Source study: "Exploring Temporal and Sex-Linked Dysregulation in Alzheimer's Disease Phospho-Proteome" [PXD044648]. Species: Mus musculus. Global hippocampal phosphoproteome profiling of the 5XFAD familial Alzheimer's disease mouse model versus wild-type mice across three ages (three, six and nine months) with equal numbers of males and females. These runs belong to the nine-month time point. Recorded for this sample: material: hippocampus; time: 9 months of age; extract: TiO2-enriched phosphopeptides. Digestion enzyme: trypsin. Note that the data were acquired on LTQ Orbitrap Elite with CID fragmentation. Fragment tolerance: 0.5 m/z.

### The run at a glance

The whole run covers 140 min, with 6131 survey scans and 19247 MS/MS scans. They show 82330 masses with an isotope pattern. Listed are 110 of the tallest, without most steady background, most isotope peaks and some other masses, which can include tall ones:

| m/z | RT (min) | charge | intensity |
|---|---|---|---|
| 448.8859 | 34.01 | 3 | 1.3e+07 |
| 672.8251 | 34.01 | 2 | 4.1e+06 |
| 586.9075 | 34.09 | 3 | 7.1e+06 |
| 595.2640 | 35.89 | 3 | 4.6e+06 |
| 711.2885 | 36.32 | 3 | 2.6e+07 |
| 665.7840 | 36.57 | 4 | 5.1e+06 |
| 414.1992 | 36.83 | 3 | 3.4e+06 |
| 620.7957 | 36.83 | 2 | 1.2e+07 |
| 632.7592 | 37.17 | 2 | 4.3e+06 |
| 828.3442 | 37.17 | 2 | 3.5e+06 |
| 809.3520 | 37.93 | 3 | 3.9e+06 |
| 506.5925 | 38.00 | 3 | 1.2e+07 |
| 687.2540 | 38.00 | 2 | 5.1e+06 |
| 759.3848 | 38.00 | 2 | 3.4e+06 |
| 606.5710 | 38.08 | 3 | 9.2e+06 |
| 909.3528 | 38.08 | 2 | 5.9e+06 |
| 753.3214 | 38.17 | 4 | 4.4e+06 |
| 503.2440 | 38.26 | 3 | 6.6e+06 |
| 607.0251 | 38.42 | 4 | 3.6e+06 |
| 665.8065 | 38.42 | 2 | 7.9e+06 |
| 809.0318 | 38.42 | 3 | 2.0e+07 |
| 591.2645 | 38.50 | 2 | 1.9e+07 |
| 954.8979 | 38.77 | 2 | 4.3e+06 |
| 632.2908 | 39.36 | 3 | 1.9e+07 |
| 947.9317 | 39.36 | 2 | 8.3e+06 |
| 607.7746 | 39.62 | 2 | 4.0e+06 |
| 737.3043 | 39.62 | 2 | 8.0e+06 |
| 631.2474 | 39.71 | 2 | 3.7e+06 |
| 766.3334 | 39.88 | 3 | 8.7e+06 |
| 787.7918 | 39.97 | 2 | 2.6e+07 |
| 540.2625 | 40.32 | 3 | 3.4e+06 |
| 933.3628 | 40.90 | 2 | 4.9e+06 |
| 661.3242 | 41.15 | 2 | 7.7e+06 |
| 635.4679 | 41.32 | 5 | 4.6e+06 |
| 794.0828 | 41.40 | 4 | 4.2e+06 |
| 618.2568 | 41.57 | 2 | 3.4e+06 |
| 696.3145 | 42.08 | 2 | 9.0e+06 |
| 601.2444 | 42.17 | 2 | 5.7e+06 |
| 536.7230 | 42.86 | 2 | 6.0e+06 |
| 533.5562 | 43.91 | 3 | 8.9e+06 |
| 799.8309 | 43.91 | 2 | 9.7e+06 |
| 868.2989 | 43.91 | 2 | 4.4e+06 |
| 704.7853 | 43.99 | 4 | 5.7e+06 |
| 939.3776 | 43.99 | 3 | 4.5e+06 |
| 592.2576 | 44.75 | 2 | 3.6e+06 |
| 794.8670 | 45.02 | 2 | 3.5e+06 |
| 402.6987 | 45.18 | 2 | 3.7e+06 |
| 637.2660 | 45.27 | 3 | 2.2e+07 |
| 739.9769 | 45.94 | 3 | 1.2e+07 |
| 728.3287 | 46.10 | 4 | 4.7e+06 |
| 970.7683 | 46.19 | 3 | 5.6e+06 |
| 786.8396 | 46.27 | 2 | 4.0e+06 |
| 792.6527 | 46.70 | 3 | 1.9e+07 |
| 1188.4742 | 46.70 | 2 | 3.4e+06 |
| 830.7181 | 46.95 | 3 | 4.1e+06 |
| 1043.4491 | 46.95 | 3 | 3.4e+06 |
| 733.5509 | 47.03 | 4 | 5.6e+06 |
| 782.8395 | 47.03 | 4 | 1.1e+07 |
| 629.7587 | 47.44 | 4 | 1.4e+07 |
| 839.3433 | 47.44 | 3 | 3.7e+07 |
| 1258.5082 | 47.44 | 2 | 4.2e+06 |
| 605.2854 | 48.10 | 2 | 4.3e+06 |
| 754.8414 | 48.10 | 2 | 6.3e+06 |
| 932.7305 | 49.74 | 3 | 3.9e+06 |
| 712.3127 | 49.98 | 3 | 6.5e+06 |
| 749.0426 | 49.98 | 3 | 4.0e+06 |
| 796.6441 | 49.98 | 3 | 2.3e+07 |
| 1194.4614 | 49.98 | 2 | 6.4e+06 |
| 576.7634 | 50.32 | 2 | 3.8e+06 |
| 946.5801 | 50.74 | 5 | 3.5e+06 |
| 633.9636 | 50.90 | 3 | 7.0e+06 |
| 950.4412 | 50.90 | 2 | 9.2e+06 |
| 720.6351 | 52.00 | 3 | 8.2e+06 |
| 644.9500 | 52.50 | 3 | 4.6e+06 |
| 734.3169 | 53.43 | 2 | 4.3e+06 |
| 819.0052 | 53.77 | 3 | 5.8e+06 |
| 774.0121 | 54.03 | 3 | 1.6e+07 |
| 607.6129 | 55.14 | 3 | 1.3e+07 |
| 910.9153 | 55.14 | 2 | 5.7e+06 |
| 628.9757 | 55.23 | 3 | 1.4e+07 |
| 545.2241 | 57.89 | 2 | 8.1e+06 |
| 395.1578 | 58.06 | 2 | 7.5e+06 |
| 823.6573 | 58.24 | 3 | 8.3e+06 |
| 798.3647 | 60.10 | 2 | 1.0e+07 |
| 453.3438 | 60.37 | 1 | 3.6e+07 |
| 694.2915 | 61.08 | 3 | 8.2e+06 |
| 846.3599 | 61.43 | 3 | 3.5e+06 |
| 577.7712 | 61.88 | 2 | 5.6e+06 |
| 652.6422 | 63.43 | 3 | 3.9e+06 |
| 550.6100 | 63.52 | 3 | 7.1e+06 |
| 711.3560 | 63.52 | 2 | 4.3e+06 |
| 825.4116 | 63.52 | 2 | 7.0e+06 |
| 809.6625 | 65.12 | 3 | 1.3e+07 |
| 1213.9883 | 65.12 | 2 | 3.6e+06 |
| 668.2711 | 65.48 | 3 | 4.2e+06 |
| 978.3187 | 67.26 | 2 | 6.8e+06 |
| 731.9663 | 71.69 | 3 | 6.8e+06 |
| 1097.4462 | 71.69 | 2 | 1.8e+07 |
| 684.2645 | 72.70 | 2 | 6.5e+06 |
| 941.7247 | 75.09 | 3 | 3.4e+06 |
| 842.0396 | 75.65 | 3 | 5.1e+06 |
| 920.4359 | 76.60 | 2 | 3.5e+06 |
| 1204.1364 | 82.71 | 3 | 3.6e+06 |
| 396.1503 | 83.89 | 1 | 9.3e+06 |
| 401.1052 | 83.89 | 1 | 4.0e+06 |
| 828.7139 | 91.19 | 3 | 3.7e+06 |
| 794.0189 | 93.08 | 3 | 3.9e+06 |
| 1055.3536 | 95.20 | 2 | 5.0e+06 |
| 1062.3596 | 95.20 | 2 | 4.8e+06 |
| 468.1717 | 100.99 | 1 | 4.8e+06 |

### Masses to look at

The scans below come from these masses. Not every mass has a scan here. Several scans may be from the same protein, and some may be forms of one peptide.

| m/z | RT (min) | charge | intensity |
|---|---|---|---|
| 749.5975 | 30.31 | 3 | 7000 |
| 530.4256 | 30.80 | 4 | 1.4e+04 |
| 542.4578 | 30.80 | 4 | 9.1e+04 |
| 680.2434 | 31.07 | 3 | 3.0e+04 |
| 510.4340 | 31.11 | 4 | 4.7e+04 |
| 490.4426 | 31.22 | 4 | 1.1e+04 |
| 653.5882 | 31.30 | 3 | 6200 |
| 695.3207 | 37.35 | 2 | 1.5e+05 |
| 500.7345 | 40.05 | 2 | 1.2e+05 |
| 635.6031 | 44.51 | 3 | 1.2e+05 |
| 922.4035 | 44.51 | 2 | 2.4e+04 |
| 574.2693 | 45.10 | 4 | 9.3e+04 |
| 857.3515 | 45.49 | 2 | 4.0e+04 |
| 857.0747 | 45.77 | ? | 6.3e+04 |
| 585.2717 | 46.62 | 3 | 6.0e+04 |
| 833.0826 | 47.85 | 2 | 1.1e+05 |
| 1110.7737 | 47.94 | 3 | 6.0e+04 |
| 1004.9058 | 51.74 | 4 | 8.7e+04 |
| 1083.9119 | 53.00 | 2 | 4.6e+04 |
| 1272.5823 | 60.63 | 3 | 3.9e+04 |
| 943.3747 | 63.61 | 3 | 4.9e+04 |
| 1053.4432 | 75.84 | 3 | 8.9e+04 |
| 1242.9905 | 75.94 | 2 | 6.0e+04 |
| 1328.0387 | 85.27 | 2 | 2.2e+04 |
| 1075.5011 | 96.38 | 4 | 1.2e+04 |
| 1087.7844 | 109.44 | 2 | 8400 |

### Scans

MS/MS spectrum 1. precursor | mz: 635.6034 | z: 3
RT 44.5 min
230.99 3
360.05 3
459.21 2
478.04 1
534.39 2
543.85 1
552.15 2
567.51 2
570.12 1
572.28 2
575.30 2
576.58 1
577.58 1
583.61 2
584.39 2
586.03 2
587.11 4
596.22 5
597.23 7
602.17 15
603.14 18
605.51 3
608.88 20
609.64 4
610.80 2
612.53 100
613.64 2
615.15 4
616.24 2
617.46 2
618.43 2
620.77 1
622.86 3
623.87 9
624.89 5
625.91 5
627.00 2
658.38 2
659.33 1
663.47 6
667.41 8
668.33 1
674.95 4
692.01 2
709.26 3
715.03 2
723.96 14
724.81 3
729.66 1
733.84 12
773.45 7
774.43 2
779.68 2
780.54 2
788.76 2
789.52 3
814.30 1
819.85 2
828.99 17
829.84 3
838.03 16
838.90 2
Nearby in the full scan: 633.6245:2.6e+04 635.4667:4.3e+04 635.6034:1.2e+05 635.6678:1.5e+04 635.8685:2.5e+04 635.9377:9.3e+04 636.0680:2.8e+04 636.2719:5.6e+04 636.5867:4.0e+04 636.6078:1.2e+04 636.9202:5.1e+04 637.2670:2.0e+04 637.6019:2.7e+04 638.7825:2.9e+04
Fragment assignments: {"623.87": "y11++", "667.41": "y12++", "723.96": "y13++", "773.45": "y14++", "838.03": "y15++", "602.17": "y16+++", "230.99": "b2", "360.05": "b3", "459.21": "b4", "572.28": "b5", "618.43": "y12-H3PO4++", "674.95": "y13-H3PO4++", "828.99": "y15-H2O++", "603.14": "parent-H3PO4+++"}
Sequences that fit:
1. TEEVLSPDGS(ph)PSKS(ph)PSK (confidence 0.40)
2. TEEVLS(ph)PDGSPSKS(ph)PSK (confidence 0.20)
3. TEEVLSPDGS(ph)PSKSPS(ph)K (confidence 0.10)
4. TEEVLSPDGSPSKS(ph)PS(ph)K (confidence 0.05)

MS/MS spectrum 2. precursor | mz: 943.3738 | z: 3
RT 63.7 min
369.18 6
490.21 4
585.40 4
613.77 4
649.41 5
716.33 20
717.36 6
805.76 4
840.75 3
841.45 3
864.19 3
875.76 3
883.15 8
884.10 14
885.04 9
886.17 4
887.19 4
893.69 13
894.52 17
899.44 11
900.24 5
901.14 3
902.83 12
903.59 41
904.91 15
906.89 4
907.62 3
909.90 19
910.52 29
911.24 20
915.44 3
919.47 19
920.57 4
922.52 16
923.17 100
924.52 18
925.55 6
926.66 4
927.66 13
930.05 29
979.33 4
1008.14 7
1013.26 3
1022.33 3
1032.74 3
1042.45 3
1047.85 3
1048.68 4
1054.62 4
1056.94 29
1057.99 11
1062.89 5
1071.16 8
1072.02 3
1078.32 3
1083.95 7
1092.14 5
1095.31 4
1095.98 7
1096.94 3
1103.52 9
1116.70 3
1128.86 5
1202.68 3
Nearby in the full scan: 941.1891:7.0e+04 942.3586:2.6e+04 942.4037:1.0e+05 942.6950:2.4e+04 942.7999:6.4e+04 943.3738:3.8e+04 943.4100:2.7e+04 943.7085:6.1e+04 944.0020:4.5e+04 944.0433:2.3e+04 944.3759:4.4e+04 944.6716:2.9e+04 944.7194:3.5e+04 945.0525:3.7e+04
Fragment assignments: {"490.21": "y4", "716.33": "y6", "924.52": "y17++", "1116.70": "y21++", "894.52": "b18-H3PO4++", "1008.14": "b20-H3PO4++"}
Sequences that fit:
1. DGEQS(ph)PSEAS(ph)PSAQAGPENIPEPMSR (confidence 0.80)
2. DGEQS(ph)PSEASPS(ph)AQAGPENIPEPMSR (confidence 0.05)

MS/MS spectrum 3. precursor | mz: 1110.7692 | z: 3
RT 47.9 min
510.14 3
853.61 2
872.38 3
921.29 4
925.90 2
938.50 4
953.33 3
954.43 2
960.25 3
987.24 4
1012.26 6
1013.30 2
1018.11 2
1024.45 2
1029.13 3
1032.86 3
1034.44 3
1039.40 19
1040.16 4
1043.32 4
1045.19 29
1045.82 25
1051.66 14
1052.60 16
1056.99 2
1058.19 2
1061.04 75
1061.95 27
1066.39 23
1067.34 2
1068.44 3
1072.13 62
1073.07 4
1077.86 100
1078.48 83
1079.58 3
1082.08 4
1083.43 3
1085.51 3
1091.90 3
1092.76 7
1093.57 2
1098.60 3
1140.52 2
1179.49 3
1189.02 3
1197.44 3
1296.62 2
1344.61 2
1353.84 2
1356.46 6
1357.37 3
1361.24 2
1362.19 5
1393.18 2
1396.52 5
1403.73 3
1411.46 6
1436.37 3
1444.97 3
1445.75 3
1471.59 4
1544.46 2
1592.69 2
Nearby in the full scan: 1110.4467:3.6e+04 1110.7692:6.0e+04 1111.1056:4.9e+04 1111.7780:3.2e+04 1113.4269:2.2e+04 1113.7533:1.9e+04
Fragment assignments: {"510.14": "y4", "953.33": "y8", "1068.44": "y9", "1045.19": "y17++", "1356.46": "b12", "1471.59": "b13", "925.90": "b16++", "1189.02": "b20++", "1296.62": "b22++", "1179.49": "y10-H2O", "938.50": "y16-H3PO4++", "1018.11": "b18-H3PO4++", "1444.97": "b25-H3PO4++", "1077.86": "parent-H3PO4+++", "954.43": "y8 M+1", "1357.37": "b12 M+1"}
Sequences that fit:
1. HSSDVLKEESEDDQNHS(ph)DEDNTEVS(ph)PVK via the M+1 peak (confidence 0.60)
2. HSSDVLKEESEDDQNHS(ph)DEDN(deam)TEVS(ph)PVK (confidence 0.10)
3. HSSDVLKEESEDDQN(deam)HS(ph)DEDNTEVS(ph)PVK (confidence 0.10)

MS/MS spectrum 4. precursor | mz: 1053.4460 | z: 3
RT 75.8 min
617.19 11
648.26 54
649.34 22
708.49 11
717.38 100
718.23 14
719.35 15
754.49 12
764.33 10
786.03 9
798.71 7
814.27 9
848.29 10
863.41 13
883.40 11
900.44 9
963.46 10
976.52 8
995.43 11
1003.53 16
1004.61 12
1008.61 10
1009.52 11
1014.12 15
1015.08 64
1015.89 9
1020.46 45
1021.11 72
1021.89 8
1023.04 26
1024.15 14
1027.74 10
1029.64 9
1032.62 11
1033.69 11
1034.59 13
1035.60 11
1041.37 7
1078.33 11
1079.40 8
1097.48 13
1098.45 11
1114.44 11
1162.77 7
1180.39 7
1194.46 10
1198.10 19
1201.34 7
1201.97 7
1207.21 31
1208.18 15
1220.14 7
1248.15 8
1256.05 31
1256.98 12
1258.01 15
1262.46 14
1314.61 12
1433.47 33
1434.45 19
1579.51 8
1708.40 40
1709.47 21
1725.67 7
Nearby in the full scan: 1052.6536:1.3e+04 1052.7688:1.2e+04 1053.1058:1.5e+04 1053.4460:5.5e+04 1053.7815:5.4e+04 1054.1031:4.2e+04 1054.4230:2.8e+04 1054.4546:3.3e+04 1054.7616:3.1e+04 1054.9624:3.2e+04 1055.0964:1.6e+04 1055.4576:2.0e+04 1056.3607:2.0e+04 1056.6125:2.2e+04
Fragment assignments: {"648.26": "y5", "719.35": "y6", "848.29": "y7", "963.46": "y8", "1078.33": "y9", "1433.47": "y12", "717.38": "y12++", "1023.04": "y17++", "1194.46": "y20++", "900.44": "b7", "1015.08": "b8", "1114.44": "b9", "798.71": "b13++", "1725.67": "b14", "863.41": "b14++", "976.52": "b16++", "1041.37": "b17++", "1256.05": "b21++", "1201.97": "y21-H3PO4++", "883.40": "b7-NH3", "1097.48": "b9-NH3", "1579.51": "b13-NH3", "814.27": "b14-H3PO4++", "1207.21": "y10 or b21-H3PO4++", "1021.11": "parent-H3PO4+++", "649.34": "y5 M+1", "1015.89": "b8 M+1", "1079.40": "y9 M+1", "1434.45": "y12 M+1"}
Sequences that fit:
1. QREMLLEDVGS(ph)EEEPEEDDEAPFQEK (confidence 0.90)

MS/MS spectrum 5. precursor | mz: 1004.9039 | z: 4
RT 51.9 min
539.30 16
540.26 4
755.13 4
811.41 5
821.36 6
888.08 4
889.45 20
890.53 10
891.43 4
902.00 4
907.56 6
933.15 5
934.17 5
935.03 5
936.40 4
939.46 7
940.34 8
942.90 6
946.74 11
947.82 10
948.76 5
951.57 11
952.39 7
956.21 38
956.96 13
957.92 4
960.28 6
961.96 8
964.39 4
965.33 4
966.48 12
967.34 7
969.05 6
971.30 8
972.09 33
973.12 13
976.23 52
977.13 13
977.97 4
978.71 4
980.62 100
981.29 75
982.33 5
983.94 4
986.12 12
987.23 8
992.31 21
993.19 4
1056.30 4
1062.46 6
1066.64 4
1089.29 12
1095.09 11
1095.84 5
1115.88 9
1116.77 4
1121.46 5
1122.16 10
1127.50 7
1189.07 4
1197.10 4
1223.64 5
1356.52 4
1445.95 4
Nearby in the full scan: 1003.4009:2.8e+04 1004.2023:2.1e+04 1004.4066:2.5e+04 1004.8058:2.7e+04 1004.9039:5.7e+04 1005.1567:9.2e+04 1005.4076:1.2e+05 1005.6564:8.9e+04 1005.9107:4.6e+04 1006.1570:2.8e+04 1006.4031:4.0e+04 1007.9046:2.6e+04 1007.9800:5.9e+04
Fragment assignments: no assignments
Sequences that fit: no confident match

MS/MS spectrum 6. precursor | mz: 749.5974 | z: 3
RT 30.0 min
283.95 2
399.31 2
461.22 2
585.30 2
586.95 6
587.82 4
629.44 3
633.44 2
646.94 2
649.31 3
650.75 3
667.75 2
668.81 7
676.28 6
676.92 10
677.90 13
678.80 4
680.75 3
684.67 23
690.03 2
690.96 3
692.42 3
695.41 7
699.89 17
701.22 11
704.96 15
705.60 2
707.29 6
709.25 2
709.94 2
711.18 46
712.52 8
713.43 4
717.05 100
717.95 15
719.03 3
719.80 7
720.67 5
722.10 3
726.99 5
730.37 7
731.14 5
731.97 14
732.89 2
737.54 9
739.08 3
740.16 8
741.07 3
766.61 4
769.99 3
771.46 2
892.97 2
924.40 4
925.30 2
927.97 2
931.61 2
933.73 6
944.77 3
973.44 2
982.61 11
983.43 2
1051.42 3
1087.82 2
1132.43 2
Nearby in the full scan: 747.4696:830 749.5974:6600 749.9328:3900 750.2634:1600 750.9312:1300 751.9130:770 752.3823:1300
Fragment assignments: {"399.31": "y3", "771.46": "y6", "944.77": "y15++", "982.61": "b16++", "704.96": "y11-H2O++", "740.16": "y12-H2O++", "690.03": "b12-H3PO4++", "701.22": "b17+++ or y17-H2O+++", "717.05": "parent-H3PO4+++"}
Sequences that fit:
1. KDDS(ph)HSAEDS(ph)EDEKDDHK (confidence 0.50)
2. KDDSHS(ph)AEDS(ph)EDEKDDHK (confidence 0.25)
3. KDDS(ph)HS(ph)AEDSEDEKDDHK (confidence 0.15)

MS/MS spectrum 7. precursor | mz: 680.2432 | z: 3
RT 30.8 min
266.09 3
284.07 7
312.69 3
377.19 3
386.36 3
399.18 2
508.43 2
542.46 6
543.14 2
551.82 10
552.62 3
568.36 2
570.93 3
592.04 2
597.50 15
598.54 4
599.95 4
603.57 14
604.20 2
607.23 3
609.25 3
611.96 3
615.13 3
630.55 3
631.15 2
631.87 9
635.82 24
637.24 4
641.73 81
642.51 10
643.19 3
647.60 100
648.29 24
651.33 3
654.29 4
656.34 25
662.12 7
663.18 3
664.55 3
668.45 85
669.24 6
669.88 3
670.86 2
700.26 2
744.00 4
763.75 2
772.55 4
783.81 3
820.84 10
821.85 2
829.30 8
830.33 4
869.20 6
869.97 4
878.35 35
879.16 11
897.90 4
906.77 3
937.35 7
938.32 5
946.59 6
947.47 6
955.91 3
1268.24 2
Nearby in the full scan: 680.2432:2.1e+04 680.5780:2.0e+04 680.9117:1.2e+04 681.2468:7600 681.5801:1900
Fragment assignments: {"399.18": "y3", "508.43": "y8++", "551.82": "y9++", "937.35": "b8", "820.84": "b14++", "878.35": "b15++", "631.87": "b16+++", "744.00": "y13-H3PO4++", "604.20": "b5-H2O", "829.30": "b15-H3PO4++", "897.90": "b16-H3PO4++", "647.60": "parent-H3PO4+++", "938.32": "b8 M+1"}
Sequences that fit:
1. DDSHS(ph)AEDSEDEKDDHK (confidence 0.55)
2. DDS(ph)HSAEDSEDEKDDHK (confidence 0.30)
3. DDSHSAEDS(ph)EDEKDDHK (confidence 0.10)

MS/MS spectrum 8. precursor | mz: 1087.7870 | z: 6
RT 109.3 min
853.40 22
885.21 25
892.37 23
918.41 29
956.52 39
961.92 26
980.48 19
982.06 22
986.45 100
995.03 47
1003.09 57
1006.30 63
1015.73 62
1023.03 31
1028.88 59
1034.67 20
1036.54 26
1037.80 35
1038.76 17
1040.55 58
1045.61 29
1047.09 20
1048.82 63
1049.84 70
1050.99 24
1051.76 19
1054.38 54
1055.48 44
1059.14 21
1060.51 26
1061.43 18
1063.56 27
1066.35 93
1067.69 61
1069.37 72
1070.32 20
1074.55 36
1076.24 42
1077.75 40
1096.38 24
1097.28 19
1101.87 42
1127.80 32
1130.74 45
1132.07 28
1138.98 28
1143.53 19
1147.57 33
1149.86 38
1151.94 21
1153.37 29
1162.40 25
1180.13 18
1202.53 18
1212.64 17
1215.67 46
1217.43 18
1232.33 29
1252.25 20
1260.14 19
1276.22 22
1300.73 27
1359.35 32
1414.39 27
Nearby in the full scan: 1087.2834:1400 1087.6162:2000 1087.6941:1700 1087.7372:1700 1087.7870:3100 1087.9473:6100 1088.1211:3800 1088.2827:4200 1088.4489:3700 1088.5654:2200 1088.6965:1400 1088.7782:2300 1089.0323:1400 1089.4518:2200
Fragment assignments: no assignments
Sequences that fit: unknown

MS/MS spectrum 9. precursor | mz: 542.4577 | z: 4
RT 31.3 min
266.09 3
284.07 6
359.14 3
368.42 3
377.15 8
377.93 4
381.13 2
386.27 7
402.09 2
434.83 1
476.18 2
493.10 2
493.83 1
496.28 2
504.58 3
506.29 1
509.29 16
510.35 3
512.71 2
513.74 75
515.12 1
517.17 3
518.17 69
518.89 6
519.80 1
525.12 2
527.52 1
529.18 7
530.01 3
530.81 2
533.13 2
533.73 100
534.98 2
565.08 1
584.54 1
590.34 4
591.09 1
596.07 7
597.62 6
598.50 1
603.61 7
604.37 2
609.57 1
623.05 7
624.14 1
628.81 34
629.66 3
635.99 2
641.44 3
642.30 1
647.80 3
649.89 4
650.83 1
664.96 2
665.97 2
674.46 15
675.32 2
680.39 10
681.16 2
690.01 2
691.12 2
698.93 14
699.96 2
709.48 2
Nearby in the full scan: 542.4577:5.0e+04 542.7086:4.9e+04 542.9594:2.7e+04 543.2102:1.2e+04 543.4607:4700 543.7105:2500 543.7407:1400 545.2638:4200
Fragment assignments: {"284.07": "y2", "680.39": "y17+++", "359.14": "b3", "698.93": "b12++", "509.29": "b13+++", "628.81": "b16+++", "649.89": "b12-H3PO4++", "518.17": "parent-H3PO4++++"}
Sequences that fit:
1. KDDS(ph)HSAEDSEDEKDDHK (confidence 0.35)
2. KDDSHSAEDS(ph)EDEKDDHK (confidence 0.30)
3. KDDSHS(ph)AEDSEDEKDDHK (confidence 0.30)

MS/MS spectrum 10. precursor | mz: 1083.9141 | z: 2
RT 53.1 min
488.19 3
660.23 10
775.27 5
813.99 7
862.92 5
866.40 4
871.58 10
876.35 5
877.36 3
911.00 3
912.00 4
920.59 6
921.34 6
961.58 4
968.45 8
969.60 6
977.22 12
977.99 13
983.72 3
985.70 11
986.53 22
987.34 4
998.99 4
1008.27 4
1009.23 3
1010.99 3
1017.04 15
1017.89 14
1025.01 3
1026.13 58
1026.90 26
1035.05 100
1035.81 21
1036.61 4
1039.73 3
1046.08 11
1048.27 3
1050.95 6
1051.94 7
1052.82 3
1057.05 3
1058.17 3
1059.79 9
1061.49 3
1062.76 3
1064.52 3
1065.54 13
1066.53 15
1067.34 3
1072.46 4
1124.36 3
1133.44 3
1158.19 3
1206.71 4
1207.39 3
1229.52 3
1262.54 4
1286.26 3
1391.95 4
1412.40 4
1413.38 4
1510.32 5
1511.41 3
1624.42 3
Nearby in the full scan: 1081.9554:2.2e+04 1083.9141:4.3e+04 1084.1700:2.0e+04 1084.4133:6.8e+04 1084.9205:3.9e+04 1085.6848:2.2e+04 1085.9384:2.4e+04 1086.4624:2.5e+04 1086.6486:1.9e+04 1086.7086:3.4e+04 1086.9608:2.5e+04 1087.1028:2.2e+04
Fragment assignments: {"488.19": "y4", "660.23": "y6", "775.27": "y7", "876.35": "y8", "1229.52": "y11", "1510.32": "y13", "862.92": "y15++", "1412.40": "y13-H3PO4", "871.58": "y16-H3PO4++", "977.22": "b9-H2O", "1064.52": "b10-H3PO4", "1035.05": "parent-H3PO4++", "877.36": "y8 M+1", "1413.38": "y13-H3PO4 M+1", "1511.41": "y13 M+1"}
Sequences that fit:
1. EVVDTLS(ph)NGS(ph)ETDGDDTPR (confidence 0.70)
2. EVVDT(ph)LSNGS(ph)ETDGDDTPR (confidence 0.10)
3. EVVDTLS(ph)NGSET(ph)DGDDTPR (confidence 0.10)

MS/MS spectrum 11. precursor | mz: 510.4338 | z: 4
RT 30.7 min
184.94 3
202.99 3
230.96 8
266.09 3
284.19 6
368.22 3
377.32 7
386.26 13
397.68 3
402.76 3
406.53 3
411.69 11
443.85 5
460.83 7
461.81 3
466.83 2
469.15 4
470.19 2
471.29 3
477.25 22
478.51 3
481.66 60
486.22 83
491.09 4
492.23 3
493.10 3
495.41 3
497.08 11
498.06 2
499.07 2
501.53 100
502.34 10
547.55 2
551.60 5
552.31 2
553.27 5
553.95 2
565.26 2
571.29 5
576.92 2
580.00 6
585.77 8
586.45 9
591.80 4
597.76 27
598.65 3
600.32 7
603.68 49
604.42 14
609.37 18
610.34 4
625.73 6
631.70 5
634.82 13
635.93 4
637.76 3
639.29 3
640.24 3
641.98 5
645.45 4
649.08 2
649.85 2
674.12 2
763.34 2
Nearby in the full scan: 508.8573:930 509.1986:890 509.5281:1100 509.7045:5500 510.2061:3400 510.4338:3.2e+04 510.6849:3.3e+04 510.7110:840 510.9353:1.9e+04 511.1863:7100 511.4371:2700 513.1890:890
Fragment assignments: {"284.19": "y2", "386.26": "y6++", "609.37": "y10++", "603.68": "y15+++", "230.96": "b2", "411.69": "b7++", "634.82": "b11++", "497.08": "y4-NH3", "202.99": "a2", "486.22": "parent-H3PO4++++", "498.06": "y4-NH3 M+1"}
Sequences that fit:
1. DDS(ph)HSAEDSEDEKDDHK (confidence 0.50)
2. DDSHS(ph)AEDSEDEKDDHK (confidence 0.45)

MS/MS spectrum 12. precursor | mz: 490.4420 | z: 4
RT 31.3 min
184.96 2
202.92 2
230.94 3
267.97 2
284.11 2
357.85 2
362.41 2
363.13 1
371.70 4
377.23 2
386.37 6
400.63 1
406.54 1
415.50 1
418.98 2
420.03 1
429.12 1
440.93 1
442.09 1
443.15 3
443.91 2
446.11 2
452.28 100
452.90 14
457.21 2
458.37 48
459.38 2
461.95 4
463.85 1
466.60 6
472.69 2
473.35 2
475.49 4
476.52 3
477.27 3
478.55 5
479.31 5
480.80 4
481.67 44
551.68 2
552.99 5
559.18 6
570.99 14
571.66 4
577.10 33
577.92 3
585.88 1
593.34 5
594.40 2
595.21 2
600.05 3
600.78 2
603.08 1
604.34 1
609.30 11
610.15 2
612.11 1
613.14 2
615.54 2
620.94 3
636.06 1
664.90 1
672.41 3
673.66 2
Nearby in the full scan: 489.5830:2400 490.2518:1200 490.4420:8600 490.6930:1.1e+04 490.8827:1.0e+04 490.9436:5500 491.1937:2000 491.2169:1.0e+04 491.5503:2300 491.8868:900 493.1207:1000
Fragment assignments: {"609.30": "y10++", "577.10": "y15+++", "230.94": "b2", "613.14": "b6", "570.99": "y15-H2O+++"}
Sequences that fit:
1. DDSHSAEDSEDEKDDHK (confidence 0.99)

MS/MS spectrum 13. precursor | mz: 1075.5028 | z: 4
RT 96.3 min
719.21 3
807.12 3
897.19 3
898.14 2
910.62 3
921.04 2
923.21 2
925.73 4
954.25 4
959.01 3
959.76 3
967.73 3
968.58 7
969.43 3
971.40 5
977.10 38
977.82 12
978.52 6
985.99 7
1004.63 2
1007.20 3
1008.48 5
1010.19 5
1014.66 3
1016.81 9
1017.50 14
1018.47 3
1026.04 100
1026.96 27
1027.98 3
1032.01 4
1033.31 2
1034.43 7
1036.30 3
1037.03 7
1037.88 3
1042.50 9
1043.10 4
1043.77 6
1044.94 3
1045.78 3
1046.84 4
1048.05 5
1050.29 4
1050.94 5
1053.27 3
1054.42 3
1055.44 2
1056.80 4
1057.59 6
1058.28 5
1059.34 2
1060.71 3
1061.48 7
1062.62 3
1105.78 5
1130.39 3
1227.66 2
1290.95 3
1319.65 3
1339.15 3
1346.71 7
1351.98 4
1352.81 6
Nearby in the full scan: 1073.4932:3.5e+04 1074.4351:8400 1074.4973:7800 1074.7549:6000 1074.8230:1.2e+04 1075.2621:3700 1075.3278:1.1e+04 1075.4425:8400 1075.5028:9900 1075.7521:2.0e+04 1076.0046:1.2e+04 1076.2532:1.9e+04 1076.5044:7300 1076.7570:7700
Fragment assignments: no assignments
Sequences that fit: unknown

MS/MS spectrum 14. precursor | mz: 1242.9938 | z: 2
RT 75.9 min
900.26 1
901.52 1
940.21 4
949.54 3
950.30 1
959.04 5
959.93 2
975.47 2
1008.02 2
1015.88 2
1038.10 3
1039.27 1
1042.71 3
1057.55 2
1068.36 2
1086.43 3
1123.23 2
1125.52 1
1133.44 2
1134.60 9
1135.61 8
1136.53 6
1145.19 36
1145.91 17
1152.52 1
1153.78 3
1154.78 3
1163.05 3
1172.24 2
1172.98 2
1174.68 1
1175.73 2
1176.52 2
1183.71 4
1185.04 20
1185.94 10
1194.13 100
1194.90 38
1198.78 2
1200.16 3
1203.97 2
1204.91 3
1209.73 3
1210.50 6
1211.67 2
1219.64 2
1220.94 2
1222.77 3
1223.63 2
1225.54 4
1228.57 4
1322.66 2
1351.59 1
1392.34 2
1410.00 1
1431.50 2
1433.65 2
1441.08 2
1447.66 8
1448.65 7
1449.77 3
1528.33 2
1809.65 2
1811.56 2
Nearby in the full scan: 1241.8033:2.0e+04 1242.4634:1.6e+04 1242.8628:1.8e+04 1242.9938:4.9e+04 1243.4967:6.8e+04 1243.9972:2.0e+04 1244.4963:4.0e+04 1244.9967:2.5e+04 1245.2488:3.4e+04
Fragment assignments: {"1038.10": "y9", "1447.66": "b12", "940.21": "y9-H3PO4", "1008.02": "y18-H3PO4++", "1134.60": "b20-H3PO4++", "1194.13": "parent-H3PO4++", "1039.27": "y9 M+1", "1448.65": "b12 M+1"}
Sequences that fit:
1. SWVYSPLHYSARPAS(ph)DGES(ph)DT (confidence 0.85)

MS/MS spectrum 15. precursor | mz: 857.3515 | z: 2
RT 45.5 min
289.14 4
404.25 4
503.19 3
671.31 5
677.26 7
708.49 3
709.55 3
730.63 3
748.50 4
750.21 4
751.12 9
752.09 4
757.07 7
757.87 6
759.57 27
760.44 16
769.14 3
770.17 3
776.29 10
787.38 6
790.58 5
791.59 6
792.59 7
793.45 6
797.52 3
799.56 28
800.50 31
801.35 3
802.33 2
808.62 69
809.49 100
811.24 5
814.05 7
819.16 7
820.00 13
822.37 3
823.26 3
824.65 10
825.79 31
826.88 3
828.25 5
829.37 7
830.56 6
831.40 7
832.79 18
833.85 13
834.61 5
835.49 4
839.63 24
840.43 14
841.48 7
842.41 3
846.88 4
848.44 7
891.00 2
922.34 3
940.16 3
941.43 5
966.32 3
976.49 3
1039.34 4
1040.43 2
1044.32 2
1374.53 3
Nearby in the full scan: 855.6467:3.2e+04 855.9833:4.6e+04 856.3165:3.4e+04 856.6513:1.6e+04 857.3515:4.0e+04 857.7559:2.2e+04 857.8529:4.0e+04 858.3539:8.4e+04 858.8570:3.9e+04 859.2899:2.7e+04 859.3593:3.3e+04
Fragment assignments: {"404.25": "y4", "787.38": "y7", "828.25": "b8", "811.24": "b8-NH3", "829.37": "b9-H3PO4", "808.62": "parent-H3PO4++", "848.44": "parent-H2O++"}
Sequences that fit:
1. SLS(ph)GSTNTVS(ph)SEGVTK (confidence 0.25)
2. SLS(ph)GSTNTVSS(ph)EGVTK (confidence 0.15)
3. SLSGS(ph)TNTVS(ph)SEGVTK (confidence 0.15)
4. SLSGS(ph)TNTVSS(ph)EGVTK (confidence 0.10)

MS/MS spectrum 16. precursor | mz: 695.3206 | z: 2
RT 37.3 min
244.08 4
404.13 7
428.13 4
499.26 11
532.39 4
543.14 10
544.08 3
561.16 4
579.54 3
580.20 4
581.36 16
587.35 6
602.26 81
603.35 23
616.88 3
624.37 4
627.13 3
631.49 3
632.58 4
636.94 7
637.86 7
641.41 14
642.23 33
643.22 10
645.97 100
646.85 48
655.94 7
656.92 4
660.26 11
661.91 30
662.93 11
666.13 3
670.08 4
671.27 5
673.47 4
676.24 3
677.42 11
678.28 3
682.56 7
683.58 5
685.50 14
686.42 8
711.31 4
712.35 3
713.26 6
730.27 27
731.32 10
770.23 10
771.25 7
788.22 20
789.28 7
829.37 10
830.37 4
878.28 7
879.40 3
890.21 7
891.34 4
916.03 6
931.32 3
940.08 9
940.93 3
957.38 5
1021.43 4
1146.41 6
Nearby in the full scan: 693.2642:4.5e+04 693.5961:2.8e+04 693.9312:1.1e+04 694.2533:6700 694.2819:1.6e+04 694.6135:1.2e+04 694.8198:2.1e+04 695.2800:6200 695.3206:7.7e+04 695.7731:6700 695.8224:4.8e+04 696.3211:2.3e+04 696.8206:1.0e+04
Fragment assignments: {"244.08": "y2", "404.13": "y3", "602.26": "y5", "730.27": "y6", "829.37": "y7", "957.38": "y8", "587.35": "y10++", "561.16": "b5", "660.26": "b6", "788.22": "b7", "1146.41": "b10", "713.26": "y6-NH3", "543.14": "b5-H2O", "642.23": "b6-H2O", "770.23": "b7-H2O", "603.35": "y5 M+1", "731.32": "y6 M+1", "789.28": "b7 M+1", "830.37": "y7 M+1"}
Sequences that fit:
1. ESSEQVQPTC(cam)PK (confidence 0.99)

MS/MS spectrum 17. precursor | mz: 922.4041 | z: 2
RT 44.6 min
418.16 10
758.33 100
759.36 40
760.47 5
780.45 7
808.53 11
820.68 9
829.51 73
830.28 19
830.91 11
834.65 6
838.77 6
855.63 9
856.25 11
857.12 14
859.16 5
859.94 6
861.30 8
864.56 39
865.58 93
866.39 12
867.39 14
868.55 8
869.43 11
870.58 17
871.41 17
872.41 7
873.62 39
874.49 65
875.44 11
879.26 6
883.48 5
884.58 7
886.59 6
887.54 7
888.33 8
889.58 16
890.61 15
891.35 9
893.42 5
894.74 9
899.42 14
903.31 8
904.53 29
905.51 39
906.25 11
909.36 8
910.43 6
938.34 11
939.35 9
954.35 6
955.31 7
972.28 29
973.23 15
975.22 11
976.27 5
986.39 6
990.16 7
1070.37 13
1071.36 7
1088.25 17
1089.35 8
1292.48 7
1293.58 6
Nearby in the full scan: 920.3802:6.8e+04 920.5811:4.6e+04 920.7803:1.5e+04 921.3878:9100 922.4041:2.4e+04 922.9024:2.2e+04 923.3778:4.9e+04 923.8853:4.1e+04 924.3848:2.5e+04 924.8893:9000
Fragment assignments: {"418.16": "y4", "780.45": "y8", "867.39": "y9", "938.34": "y10", "1292.48": "y14", "829.51": "y17++", "906.25": "b9", "808.53": "b9-H3PO4", "888.33": "b9-H2O", "879.26": "b10-H3PO4", "873.62": "parent-H3PO4++", "868.55": "y9 M+1", "1293.58": "y14 M+1"}
Sequences that fit:
1. DAPTS(ph)PASVASSSSTPSSK (confidence 0.50)
2. DAPT(ph)SPASVASSSSTPSSK (confidence 0.10)
3. DAPTSPAS(ph)VASSSSTPSSK (confidence 0.10)

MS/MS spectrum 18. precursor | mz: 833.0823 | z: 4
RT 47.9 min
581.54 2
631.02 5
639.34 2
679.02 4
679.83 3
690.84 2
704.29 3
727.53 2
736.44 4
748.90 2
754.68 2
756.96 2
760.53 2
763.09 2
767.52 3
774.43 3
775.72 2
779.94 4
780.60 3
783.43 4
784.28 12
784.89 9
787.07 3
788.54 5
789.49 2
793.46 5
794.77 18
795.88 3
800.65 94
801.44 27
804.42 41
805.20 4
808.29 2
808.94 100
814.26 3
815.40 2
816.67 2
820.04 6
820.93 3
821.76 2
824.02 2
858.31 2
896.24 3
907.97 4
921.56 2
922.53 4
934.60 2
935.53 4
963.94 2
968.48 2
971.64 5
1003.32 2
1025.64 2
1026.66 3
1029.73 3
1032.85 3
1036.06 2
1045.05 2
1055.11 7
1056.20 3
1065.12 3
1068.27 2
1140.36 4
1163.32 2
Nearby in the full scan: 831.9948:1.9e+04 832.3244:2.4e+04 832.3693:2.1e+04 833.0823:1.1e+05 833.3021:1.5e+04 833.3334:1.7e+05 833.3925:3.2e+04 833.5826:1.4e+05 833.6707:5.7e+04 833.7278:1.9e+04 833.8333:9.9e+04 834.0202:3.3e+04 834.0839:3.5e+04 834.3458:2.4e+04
Fragment assignments: {"639.34": "b6", "767.52": "b7", "800.65": "b14++", "808.94": "parent-H3PO4++++"}
Sequences that fit:
1. HSSDVLKEESEDDQNHS(ph)DEDNTEVS(ph)PVK (confidence 0.55)
2. HSSDVLKEESEDDQNHSDEDNT(ph)EVS(ph)PVK (confidence 0.30)
3. HSSDVLKEES(ph)EDDQNHSDEDNTEVS(ph)PVK (confidence 0.10)

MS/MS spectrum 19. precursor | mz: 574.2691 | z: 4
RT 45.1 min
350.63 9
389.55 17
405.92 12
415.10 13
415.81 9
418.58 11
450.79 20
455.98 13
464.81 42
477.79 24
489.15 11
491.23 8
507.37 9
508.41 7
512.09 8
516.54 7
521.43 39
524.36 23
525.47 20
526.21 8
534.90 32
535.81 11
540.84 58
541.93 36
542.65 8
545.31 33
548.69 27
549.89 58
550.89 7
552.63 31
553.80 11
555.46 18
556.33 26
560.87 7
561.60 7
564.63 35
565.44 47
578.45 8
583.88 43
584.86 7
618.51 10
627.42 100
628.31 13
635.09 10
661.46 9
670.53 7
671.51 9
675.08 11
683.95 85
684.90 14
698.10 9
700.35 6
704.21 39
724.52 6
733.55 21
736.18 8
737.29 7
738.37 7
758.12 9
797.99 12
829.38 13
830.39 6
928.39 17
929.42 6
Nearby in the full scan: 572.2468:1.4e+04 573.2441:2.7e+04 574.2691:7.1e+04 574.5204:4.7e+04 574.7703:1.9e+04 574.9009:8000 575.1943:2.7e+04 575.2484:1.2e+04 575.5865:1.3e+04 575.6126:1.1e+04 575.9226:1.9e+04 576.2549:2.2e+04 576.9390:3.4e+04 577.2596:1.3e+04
Fragment assignments: {"405.92": "y7++", "477.79": "y9++", "583.88": "y11++", "627.42": "y12++", "683.95": "y13++", "733.55": "y14++", "797.99": "y15++", "704.21": "y19+++", "700.35": "b6", "350.63": "b6++", "829.38": "b7", "928.39": "b8", "464.81": "b8++", "521.43": "b9++", "564.63": "b10++", "578.45": "y12-H3PO4++", "724.52": "y14-H2O++", "534.90": "y11-H3PO4++ or y10++", "549.89": "parent-H3PO4++++", "830.39": "b7 M+1", "929.42": "b8 M+1"}
Sequences that fit:
1. SPERTEEVLSPDGSPSKS(ph)PSK (confidence 0.40)
2. SPERTEEVLSPDGS(ph)PSKSPSK (confidence 0.30)
3. SPERTEEVLSPDGSPS(ph)KSPSK (confidence 0.20)
4. SPERTEEVLSPDGSPSKSPS(ph)K (confidence 0.05)

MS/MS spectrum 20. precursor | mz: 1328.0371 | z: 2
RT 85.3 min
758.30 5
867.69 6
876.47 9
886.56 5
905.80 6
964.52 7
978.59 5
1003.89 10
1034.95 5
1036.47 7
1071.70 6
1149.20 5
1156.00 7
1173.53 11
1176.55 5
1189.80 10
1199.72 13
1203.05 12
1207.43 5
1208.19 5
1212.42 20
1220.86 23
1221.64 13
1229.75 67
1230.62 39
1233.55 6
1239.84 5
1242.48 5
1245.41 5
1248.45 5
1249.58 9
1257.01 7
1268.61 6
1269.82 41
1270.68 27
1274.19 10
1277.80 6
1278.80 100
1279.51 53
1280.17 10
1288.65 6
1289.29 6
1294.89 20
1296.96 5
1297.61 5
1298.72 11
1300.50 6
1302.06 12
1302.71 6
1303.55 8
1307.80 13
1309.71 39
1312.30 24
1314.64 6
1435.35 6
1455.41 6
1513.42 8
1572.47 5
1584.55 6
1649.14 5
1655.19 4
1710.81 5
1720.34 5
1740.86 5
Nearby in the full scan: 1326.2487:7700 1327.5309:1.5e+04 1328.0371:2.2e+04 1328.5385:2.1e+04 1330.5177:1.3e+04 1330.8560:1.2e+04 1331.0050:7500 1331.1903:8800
Fragment assignments: {"1071.70": "y9", "1199.72": "y10", "1314.64": "y11", "1233.55": "y20++", "1455.41": "b12", "1297.61": "y11-NH3", "1242.48": "b11-H3PO4", "1278.80": "parent-H3PO4++"}
Sequences that fit:
1. TSALLFS(ph)S(ph)DEEDQWNIADSHTK via the M+1 peak (confidence 0.30)
2. T(ph)SALLFSS(ph)DEEDQWNIADSHTK via the M+1 peak (confidence 0.15)
3. T(ph)SALLFS(ph)SDEEDQWNIADSHTK via the M+1 peak (confidence 0.10)
4. TS(ph)ALLFSS(ph)DEEDQWNIADSHTK via the M+1 peak (confidence 0.05)

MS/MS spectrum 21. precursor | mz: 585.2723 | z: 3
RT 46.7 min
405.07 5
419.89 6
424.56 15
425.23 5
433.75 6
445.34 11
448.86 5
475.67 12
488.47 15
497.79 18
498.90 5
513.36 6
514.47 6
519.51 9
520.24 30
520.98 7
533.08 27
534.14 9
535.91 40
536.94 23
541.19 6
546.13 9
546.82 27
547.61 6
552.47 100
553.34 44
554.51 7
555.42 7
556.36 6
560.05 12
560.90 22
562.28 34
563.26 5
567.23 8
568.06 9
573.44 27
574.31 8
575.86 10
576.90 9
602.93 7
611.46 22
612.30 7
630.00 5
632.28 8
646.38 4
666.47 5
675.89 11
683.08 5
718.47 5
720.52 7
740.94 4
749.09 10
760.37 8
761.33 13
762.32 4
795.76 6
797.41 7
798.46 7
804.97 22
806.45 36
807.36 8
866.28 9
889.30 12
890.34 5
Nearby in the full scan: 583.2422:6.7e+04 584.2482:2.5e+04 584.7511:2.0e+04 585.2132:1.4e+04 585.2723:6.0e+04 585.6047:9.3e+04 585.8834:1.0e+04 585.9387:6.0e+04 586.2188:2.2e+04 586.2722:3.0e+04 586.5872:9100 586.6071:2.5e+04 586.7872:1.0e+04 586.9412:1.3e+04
Fragment assignments: {"646.38": "y6", "760.37": "y7", "488.47": "y9++", "749.09": "y13++", "806.45": "y14++", "866.28": "b8", "497.79": "b9++", "611.46": "b11++", "632.28": "b6-H2O", "761.33": "b7-H2O", "448.86": "b9-H3PO4++", "562.28": "b11-H3PO4++"}
Sequences that fit:
1. AADKS(ph)PESQNLIDGTK (confidence 0.98)

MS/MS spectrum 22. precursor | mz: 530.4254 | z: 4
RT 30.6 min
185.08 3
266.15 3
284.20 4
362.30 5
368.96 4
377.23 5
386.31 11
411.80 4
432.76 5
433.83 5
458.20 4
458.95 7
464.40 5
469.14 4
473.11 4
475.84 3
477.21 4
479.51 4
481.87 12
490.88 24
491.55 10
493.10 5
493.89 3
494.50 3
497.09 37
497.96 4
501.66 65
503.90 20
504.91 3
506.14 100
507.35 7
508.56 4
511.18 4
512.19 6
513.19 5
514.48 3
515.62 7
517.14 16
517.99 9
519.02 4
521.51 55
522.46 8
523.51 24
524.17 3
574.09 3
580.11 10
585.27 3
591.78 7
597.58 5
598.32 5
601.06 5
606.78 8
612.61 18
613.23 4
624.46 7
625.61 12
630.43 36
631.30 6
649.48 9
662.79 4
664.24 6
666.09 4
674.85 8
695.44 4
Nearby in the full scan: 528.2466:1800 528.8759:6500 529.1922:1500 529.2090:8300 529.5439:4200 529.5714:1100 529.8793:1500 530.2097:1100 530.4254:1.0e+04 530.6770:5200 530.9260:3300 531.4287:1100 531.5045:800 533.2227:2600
Fragment assignments: {"284.20": "y2", "386.31": "y6++", "649.48": "y10++", "630.43": "y15+++", "612.61": "b15+++", "517.14": "b4-H2O", "524.17": "b5-H3PO4", "503.90": "b9-H3PO4++", "580.11": "b15-H3PO4+++", "625.61": "b11-H3PO4++ or b16-H3PO4+++", "506.14": "parent-H3PO4++++"}
Sequences that fit:
1. DDS(ph)HSAEDS(ph)EDEKDDHK (confidence 0.70)
2. DDSHS(ph)AEDS(ph)EDEKDDHK (confidence 0.25)

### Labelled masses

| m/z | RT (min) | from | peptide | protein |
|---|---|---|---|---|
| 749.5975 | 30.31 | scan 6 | KDDS(ph)HSAEDS(ph)EDEKDDHK (site uncertain) | Nucks1 |
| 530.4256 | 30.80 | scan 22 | DDS(ph)HSAEDS(ph)EDEKDDHK (site uncertain) | Nucks1 |
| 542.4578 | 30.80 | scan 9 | KDDS(ph)HSAEDSEDEKDDHK (site uncertain) | Nucks1 |
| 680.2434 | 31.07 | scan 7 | DDSHS(ph)AEDSEDEKDDHK (site uncertain) | Nucks1 |
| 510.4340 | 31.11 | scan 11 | DDS(ph)HSAEDSEDEKDDHK (site uncertain) | Nucks1 |
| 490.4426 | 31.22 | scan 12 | DDSHSAEDSEDEKDDHK | Nucks1 |
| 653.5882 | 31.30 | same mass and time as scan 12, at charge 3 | DDSHSAEDSEDEKDDHK | Nucks1 |
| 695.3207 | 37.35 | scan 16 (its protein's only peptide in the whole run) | ESSEQVQPTC(cam)PK | Tspan2 (rests on one peptide) |
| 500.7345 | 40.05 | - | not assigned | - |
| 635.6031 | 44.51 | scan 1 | TEEVLSPDGS(ph)PSKS(ph)PSK (only a guess) | Add3, if the peptide is right |
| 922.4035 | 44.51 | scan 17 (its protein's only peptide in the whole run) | DAPTS(ph)PASVASSSSTPSSK (only a guess) | Tle3, if the peptide is right (rests on one peptide) |
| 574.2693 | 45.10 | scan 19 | SPERTEEVLSPDGSPSKS(ph)PSK (site uncertain) | Add3 |
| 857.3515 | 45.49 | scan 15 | SLS(ph)GSTNTVS(ph)SEGVTK (only a guess) | Stxbp5l, if the peptide is right |
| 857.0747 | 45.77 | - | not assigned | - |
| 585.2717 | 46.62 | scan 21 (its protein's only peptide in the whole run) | AADKS(ph)PESQNLIDGTK | Znf532 (rests on one peptide) |
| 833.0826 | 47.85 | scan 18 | HSSDVLKEESEDDQNHS(ph)DEDNTEVS(ph)PVK (site uncertain) | Rasgrf1 |
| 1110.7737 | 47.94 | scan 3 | HSSDVLKEESEDDQNHS(ph)DEDNTEVS(ph)PVK via the M+1 peak (uncertain) | Rasgrf1, if the peptide is right |
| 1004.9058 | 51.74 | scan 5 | not assigned | - |
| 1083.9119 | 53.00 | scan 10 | EVVDTLS(ph)NGS(ph)ETDGDDTPR (site uncertain) | Trappc12 |
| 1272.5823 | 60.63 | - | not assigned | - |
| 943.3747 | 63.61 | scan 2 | DGEQS(ph)PSEAS(ph)PSAQAGPENIPEPMSR (site uncertain) | Trappc12 |
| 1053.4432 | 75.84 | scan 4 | QREMLLEDVGS(ph)EEEPEEDDEAPFQEK | Nucks1 |
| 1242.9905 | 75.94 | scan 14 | SWVYSPLHYSARPAS(ph)DGES(ph)DT | Pip5k1c |
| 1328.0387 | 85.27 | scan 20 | TSALLFS(ph)S(ph)DEEDQWNIADSHTK via the M+1 peak (only a guess) | Washc2, if the peptide is right |
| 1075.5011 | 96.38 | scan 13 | not assigned | - |
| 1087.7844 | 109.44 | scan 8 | not assigned | - |

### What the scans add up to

- Scans 2 and 10: 2 peptides of Trafficking protein particle complex subunit 12 (Trappc12, Q8K2L8). These scans cover residues 6-31 and 119-137 of its 797 residues.
- Scans 4, 6, 7, 9, 11, 12 and 22: 3 peptides of Nuclear ubiquitous casein and cyclin-dependent kinase substrate 1 (Nucks1, Q80XU3). These scans cover residues 70-87 and 103-128 of its 234 residues.